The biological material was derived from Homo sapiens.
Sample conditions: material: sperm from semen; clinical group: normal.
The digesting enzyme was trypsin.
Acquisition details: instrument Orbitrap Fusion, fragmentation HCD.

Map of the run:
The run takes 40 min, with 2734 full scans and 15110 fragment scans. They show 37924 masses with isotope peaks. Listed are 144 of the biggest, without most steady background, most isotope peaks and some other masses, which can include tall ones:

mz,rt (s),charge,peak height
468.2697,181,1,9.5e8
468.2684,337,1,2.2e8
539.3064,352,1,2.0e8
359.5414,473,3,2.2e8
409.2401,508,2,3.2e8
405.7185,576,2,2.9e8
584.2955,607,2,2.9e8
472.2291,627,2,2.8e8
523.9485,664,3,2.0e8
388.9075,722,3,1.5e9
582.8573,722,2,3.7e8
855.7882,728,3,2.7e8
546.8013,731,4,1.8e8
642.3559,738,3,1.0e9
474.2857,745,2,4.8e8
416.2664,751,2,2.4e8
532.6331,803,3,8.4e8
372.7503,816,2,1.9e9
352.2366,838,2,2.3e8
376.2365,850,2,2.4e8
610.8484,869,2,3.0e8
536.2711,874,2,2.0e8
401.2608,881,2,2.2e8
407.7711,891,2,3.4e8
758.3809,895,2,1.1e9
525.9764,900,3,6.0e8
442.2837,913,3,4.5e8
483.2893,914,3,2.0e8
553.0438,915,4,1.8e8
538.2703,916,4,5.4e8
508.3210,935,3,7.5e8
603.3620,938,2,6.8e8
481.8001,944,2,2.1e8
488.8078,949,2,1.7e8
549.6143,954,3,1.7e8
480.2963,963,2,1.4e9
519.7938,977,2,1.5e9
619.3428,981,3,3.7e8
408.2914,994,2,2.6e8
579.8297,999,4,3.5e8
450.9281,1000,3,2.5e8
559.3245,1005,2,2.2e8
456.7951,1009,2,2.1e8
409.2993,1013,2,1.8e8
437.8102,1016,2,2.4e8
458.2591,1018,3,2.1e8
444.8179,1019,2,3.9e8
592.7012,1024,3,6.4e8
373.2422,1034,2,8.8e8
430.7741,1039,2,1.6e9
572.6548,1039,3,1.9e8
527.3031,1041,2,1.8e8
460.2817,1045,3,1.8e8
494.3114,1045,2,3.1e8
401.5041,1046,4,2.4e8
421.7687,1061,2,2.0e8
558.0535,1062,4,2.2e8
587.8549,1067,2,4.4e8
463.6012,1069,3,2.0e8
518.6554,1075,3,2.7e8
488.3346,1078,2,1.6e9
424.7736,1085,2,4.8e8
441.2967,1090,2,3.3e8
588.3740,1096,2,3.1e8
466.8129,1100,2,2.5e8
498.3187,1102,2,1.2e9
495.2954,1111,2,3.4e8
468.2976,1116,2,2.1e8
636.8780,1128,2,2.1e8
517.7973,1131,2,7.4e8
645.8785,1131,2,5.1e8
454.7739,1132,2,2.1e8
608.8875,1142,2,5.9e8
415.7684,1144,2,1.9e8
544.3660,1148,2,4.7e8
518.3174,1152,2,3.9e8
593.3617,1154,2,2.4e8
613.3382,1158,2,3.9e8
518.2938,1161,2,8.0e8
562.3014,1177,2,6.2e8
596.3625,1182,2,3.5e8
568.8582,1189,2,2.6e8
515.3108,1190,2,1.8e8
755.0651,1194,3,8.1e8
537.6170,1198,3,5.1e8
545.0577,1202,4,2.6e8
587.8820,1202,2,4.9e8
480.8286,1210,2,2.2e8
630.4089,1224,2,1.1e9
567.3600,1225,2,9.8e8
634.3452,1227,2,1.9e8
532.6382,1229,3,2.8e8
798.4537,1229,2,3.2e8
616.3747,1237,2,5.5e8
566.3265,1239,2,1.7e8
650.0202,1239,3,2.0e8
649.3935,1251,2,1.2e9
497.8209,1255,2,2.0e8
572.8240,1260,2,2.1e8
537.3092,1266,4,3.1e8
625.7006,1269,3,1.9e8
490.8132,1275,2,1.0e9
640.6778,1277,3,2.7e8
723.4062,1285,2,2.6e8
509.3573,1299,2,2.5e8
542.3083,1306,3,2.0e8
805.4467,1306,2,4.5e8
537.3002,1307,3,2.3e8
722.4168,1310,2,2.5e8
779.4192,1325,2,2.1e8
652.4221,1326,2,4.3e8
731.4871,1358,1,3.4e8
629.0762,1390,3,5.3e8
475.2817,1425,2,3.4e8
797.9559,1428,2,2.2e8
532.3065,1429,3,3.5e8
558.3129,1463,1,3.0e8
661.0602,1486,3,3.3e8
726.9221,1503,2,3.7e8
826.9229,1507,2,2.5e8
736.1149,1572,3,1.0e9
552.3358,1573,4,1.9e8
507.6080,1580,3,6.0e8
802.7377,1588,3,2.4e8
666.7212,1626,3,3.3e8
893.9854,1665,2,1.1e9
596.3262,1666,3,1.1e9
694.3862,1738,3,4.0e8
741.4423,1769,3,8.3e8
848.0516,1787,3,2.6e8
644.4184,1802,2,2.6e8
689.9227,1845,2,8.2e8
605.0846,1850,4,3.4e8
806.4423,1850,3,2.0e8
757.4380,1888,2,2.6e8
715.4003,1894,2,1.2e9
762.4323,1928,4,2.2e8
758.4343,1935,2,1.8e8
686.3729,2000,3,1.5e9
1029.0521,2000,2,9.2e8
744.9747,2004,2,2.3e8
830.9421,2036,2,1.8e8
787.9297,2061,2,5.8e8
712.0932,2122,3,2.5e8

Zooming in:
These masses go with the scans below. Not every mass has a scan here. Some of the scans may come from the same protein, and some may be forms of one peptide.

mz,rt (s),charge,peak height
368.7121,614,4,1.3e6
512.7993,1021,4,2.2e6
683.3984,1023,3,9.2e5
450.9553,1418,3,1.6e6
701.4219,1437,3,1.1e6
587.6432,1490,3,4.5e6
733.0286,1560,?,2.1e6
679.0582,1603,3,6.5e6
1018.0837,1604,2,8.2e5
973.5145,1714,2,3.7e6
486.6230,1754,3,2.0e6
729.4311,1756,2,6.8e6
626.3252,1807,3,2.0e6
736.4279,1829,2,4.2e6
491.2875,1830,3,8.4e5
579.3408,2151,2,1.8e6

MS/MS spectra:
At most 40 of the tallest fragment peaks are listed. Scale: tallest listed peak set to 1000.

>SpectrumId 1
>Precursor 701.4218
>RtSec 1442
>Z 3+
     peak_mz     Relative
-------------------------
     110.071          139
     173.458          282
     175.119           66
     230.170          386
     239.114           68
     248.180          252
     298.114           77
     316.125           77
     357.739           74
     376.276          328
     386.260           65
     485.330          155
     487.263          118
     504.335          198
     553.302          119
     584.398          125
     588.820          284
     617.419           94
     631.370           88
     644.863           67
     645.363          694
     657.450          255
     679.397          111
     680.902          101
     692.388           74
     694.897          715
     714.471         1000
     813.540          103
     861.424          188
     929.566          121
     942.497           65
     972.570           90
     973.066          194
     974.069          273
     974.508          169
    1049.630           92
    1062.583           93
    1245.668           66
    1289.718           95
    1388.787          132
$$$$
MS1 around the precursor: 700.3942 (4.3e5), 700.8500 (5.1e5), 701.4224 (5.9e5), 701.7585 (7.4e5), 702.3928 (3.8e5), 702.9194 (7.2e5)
Proposed sequence: (tmt)-MEEK(tmt)EALVPIQK(tmt)
Probability: 0.99
Also possible: n/a
Annotation: 714.471 = y4+, 694.897 = b8++, 645.363 = b7++, 230.170 = whole tag, 376.276 = y1+, 588.820 = b6++, 504.335 = y2+, 1388.787 = b8+, 553.302 = b5++, 813.540 = y5+, 1289.718 = b7+, 617.419 = y3+, 357.739 = y4++

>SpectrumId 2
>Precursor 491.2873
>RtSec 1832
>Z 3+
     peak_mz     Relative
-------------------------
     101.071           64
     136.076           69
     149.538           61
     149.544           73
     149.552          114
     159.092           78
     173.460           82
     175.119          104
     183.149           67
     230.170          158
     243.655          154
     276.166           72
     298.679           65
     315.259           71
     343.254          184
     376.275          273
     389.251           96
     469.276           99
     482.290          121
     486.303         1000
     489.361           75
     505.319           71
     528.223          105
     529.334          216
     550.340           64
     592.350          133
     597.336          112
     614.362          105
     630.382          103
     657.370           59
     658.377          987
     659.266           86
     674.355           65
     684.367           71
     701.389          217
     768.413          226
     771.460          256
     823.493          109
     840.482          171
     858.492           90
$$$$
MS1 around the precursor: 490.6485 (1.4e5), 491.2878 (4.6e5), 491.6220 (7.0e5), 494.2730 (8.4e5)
Proposed sequence: (tmt)-IWELSQPLTR
Probability: 0.99
Also possible: n/a
Annotation: 486.303 = y4+, 658.377 = b3+, 771.460 = b4+, 701.389 = y6+, 529.334 = b2+, 343.254 = b1+, 840.482 = b5-H2O+, 230.170 = whole tag, 243.655 = y4++, 597.336 = y5-NH3+, 614.362 = y5+, 175.119 = y1+, 630.382 = a3+, 469.276 = y4-NH3+, 389.251 = y3+, 858.492 = b5+, 159.092 = imm. W, 276.166 = y2+, 684.367 = y6-NH3+, 315.259 = a1+, 298.679 = y5-H2O++, 101.071 = imm. Q

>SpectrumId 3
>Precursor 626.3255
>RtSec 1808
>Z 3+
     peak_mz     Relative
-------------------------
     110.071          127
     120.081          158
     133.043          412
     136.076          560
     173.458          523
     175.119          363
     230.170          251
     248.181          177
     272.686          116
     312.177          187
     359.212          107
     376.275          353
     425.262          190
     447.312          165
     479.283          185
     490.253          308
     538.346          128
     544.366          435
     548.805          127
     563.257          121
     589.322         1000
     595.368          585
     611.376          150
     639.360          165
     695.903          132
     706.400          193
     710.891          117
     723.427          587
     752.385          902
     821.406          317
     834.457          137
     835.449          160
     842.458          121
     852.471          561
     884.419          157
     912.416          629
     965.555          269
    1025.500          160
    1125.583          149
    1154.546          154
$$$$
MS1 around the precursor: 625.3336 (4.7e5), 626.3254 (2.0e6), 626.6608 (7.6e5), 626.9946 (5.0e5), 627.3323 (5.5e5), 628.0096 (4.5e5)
Proposed sequence: (tmt)-EMVYC(cam)LEQGLIHR
Probability: 0.99
Also possible: n/a
Annotation: 589.322 = b3+, 752.385 = b4+, 912.416 = b5+, 723.427 = y6+, 595.368 = y5+, 852.471 = y7+, 136.076 = imm. Y, 133.043 = imm. C(cam), 175.119 = y1+, 490.253 = b2+, 965.555 = y8+, 230.170 = whole tag, 706.400 = y6-NH3+, 425.262 = y3+, 312.177 = y2+, 835.449 = y7-NH3+, 1025.500 = b6+, 884.419 = a5+, 1154.546 = b7+, 1125.583 = y9+, 834.457 = y7-H2O+, 538.346 = y4+, 110.071 = imm. H, 359.212 = b1+

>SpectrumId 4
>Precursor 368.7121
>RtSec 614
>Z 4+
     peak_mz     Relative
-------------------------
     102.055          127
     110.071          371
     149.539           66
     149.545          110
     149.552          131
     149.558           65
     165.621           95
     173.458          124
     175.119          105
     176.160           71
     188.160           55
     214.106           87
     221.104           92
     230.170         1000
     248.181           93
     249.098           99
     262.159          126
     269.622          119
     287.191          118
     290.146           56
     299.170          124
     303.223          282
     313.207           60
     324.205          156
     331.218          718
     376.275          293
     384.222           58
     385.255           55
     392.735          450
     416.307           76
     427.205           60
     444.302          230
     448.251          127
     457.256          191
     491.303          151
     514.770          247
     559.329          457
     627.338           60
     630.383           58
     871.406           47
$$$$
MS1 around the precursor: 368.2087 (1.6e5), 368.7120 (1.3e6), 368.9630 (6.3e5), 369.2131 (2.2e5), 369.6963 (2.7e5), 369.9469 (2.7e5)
Proposed sequence: (tmt)-TLDEHRDK(tmt)
Probability: 0.99
Also possible: n/a
Annotation: 230.170 = whole tag, 331.218 = b1+, 559.329 = b3+, 392.735 = y4++, 110.071 = imm. H, 376.275 = y1+, 303.223 = a1+, 514.770 = y6++, 444.302 = b2+, 457.256 = y5++, 324.205 = y3++, 491.303 = y2+, 448.251 = y5-H2O++, 102.055 = imm. E, 262.159 = y4+++, 416.307 = a2+, 630.383 = y3-NH3+, 384.222 = y4-NH3++

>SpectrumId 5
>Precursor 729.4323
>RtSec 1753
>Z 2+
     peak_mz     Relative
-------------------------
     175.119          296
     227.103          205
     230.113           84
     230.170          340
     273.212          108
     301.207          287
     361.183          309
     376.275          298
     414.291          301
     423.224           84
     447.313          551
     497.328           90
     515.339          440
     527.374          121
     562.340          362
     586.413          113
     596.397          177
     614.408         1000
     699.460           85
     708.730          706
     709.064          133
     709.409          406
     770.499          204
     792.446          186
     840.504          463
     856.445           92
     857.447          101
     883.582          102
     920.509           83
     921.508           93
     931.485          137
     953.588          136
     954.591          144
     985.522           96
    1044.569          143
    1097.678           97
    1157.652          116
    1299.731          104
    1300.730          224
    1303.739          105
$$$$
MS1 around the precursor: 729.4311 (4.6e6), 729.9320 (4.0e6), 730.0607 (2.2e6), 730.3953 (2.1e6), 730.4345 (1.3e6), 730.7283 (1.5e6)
Proposed sequence: (tmt)-AILTAAIVDADR
Probability: 0.99
Also possible: n/a
Annotation: 230.170 = whole tag, 361.183 = y3+, 414.291 = b2+, 175.119 = y1+, 301.207 = b1+, 770.499 = b6+, 1044.569 = y10+, 931.485 = y9+, 527.374 = b3+, 1157.652 = y11+, 273.212 = a1+, 883.582 = b7+, 1097.678 = b9+, 699.460 = b5+

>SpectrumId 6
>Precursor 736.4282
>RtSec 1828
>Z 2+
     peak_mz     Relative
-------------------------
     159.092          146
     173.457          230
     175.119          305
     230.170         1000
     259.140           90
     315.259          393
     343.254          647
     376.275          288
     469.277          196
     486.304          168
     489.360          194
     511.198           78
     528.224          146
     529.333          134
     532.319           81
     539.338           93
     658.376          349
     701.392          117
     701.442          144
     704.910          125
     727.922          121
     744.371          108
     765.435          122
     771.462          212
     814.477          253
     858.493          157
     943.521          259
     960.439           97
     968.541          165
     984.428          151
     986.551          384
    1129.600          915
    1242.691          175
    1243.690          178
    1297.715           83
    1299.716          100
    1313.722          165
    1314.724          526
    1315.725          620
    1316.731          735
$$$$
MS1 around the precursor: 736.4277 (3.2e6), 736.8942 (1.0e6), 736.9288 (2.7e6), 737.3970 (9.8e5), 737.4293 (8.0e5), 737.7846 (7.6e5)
Same neutral mass as scan 2, in a different charge state and at about the same time. Recurring here: that scan's b1+, b2+, b3+, b4+, b5+, y1+, y4+ and y6+.
Proposed sequence: (tmt)-IWELSQPLTR
Probability: 0.99
Also possible: n/a
Annotation: 230.170 = whole tag, 1129.600 = y9+, 343.254 = b1+, 315.259 = a1+, 986.551 = b6+, 658.376 = b3+, 175.119 = y1+, 943.521 = y8+, 814.477 = y7+, 771.462 = b4+, 469.277 = y4-NH3+, 486.304 = y4+, 968.541 = b6-H2O+, 858.493 = b5+, 159.092 = imm. W, 529.333 = b2+, 701.392 = y6+, 259.140 = y2-NH3+

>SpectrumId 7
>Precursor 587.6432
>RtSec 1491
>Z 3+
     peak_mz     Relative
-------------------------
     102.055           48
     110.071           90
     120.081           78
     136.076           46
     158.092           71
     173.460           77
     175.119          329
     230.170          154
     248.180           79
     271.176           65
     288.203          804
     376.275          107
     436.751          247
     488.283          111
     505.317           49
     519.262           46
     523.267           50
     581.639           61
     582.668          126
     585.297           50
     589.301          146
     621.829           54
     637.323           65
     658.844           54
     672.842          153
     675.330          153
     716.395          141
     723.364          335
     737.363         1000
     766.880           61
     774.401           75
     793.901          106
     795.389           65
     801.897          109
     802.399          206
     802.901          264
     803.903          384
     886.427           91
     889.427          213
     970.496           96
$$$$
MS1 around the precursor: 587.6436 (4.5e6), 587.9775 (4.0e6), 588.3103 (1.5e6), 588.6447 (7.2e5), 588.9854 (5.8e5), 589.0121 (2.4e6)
Proposed sequence: (tmt)-GWDSVDREVAEIR
Probability: 0.99
Also possible: n/a
Annotation: 737.363 = b11++, 288.203 = y2+, 175.119 = y1+, 436.751 = y7++, 889.427 = b6+, 230.170 = whole tag, 672.842 = b10++, 675.330 = b4+, 716.395 = y6+, 488.283 = y4+, 793.901 = b12++, 970.496 = y8-NH3+, 774.401 = b5+, 158.092 = y1-NH3+, 637.323 = b9++, 271.176 = y2-NH3+, 581.639 = precursor-H2O+++, 523.267 = b7++, 102.055 = imm. E

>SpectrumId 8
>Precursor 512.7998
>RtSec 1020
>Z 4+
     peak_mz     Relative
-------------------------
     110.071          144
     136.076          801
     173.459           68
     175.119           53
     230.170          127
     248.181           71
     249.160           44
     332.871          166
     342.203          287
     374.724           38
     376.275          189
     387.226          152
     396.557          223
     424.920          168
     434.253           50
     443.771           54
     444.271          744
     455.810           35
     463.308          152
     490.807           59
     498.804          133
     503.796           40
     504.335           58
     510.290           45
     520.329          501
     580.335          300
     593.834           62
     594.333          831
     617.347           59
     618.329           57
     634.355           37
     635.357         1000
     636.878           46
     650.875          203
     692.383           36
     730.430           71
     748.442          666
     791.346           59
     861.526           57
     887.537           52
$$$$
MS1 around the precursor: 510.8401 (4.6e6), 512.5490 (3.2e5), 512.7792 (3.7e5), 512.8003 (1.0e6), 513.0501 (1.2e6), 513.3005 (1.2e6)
Proposed sequence: (tmt)-K(tmt)QGDHYILN(deam)GSK(tmt)
Probability: 0.99
Also possible: n/a
Annotation: 635.357 = y4+, 594.333 = b6++, 136.076 = imm. Y, 444.271 = b4++, 748.442 = y5+, 520.329 = y3+, 342.203 = b5+++, 396.557 = b6+++, 650.875 = b7++, 376.275 = y1+, 463.308 = y2+, 110.071 = imm. H, 230.170 = whole tag, 730.430 = y5-H2O+, 617.347 = y4-H2O+, 618.329 = y4-NH3+, 861.526 = y6+, 887.537 = b4+, 434.253 = b7+++, 510.290 = b9+++, 503.796 = b5-H2O++, 374.724 = y5++

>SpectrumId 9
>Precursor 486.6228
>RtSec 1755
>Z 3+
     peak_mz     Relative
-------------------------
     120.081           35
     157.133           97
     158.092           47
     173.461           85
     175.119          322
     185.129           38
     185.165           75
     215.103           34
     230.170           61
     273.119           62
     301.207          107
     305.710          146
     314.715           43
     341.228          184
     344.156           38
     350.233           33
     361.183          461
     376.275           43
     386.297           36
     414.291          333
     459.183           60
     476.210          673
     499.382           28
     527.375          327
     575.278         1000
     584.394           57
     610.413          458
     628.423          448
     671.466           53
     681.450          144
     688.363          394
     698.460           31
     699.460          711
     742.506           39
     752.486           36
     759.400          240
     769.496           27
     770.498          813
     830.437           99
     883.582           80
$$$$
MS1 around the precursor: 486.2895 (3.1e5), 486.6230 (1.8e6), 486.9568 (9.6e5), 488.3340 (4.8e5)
Same neutral mass as scan 5, at another charge and at about the same time. Shared peaks include scan 5's b1+, b2+, b3+, b5+, b6+, b7+, y1+ and y3+.
Proposed sequence: (tmt)-AILTAAIVDADR
Probability: 0.99
Also possible: n/a
Annotation: 575.278 = y5+, 770.498 = b6+, 699.460 = b5+, 476.210 = y4+, 361.183 = y3+, 610.413 = b4-H2O+, 628.423 = b4+, 688.363 = y6+, 414.291 = b2+, 527.375 = b3+, 175.119 = y1+, 759.400 = y7+, 681.450 = b5-H2O+, 301.207 = b1+, 830.437 = y8+, 157.133 = internal-AI-CO, 883.582 = b7+, 273.119 = y2-NH3+, 230.170 = whole tag, 459.183 = y4-NH3+, 671.466 = a5+, 158.092 = y1-NH3+, 742.506 = a6+, 185.129 = internal-AI, 344.156 = y3-NH3+, 752.486 = b6-H2O+, 386.297 = a2+, 215.103 = internal-VD, 499.382 = a3+

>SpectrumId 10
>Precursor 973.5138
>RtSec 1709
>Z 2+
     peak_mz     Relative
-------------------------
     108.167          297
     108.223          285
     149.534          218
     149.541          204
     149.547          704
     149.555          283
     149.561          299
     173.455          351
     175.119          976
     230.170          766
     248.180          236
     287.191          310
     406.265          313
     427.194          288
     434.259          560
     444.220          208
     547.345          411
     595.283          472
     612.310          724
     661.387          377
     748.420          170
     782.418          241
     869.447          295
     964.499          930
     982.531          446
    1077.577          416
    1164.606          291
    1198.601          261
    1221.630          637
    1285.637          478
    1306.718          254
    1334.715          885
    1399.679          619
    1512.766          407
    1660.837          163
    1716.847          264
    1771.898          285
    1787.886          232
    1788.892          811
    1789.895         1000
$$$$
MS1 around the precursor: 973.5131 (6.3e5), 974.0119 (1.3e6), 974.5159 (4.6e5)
Proposed sequence: (tmt)-GFLNSSELSGLPAGPDR
Probability: 0.99
Also possible: n/a
Annotation: 175.119 = y1+, 964.499 = b7+, 1334.715 = b11+, 230.170 = whole tag, 612.310 = y6+, 1221.630 = b10+, 1399.679 = y14+, 434.259 = b2+, 1285.637 = y13+, 595.283 = y6-NH3+, 982.531 = y10+, 1077.577 = b8+, 547.345 = b3+, 1512.766 = y15+, 661.387 = b4+, 406.265 = a2+, 287.191 = b1+, 869.447 = y9+, 1164.606 = b9+, 427.194 = y4-NH3+, 1771.898 = b16+, 1198.601 = y12+, 1306.718 = a11+, 782.418 = y8+, 444.220 = y4+, 748.420 = b5+

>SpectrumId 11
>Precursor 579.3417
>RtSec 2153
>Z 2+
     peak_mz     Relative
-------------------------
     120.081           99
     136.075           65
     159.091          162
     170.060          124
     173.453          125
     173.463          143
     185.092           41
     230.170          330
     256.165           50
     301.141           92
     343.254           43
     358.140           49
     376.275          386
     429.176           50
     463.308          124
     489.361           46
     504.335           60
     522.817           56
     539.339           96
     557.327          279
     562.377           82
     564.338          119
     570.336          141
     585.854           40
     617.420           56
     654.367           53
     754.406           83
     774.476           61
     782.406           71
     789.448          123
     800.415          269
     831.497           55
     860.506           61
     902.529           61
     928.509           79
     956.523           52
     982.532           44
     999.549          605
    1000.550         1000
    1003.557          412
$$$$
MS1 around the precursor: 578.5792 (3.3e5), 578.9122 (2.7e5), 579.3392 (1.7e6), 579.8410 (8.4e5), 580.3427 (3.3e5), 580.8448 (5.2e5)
Proposed sequence: (ac)-AAIQDGLAK(tmt)
Probability: 0.90
Also possible: n/a
Annotation: 376.275 = y1+, 230.170 = whole tag, 570.336 = precursor-H2O++, 754.406 = a8+, 782.406 = b8+, 860.506 = y6+, 617.420 = y4+, 522.817 = y8++, 185.092 = b2+

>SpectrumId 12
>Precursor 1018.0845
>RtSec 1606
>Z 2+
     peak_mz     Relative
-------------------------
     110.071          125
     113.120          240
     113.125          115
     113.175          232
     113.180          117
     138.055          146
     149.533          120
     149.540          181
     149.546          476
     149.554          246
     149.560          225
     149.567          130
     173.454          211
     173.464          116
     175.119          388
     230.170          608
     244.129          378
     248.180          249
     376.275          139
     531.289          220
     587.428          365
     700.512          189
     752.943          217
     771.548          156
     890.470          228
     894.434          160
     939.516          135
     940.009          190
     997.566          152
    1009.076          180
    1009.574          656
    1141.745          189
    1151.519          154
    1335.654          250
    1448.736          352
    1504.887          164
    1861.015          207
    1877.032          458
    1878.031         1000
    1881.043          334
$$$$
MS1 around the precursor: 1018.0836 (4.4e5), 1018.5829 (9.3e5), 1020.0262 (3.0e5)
Proposed sequence: (tmt)-K(tmt)LALQEFSELNER
Probability: 0.99
Also possible: n/a
Annotation: 1009.574 = precursor-NH3++, 230.170 = whole tag, 175.119 = y1+, 587.428 = b1+, 1448.736 = y12+, 1335.654 = y11+, 531.289 = y4+, 752.943 = b9++, 700.512 = b2+, 1141.745 = b6+, 1009.076 = precursor-H2O++, 1504.887 = b9+, 894.434 = y7+, 771.548 = b3+

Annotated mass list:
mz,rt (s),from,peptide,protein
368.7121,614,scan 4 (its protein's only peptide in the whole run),(tmt)-TLDEHRDK(tmt),SEPSECS (rests on one peptide)
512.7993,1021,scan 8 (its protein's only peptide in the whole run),(tmt)-K(tmt)QGDHYILN(deam)GSK(tmt),ACAD8 (rests on one peptide)
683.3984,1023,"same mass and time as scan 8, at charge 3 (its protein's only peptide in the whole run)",(tmt)-K(tmt)QGDHYILN(deam)GSK(tmt),ACAD8 (rests on one peptide)
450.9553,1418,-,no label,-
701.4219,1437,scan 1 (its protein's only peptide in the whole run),(tmt)-MEEK(tmt)EALVPIQK(tmt),DKKL1 (rests on one peptide)
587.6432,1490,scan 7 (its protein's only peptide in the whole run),(tmt)-GWDSVDREVAEIR,SLC2A5 (rests on one peptide)
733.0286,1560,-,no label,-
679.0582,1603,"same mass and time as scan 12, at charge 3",(tmt)-K(tmt)LALQEFSELNER,CDC42BPB
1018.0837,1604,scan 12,(tmt)-K(tmt)LALQEFSELNER,CDC42BPB
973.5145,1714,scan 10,(tmt)-GFLNSSELSGLPAGPDR,TSFM
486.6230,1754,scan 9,(tmt)-AILTAAIVDADR,CDC42BPB
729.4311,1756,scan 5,(tmt)-AILTAAIVDADR,CDC42BPB
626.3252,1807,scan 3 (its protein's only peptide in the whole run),(tmt)-EMVYC(cam)LEQGLIHR,TSC2 (rests on one peptide)
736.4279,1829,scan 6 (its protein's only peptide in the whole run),(tmt)-IWELSQPLTR,SPMAP2L (rests on one peptide)
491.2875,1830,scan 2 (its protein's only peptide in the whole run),(tmt)-IWELSQPLTR,SPMAP2L (rests on one peptide)
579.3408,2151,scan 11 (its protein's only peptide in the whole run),(ac)-AAIQDGLAK(tmt),SCG3 (rests on one peptide)

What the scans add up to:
- Scans 5, 9 and 12: 2 peptides of Serine/threonine-protein kinase MRCK beta (CDC42BPB, Q9Y5S2). These scans cover residues 571-583 and 1242-1253 of its 1711 residues.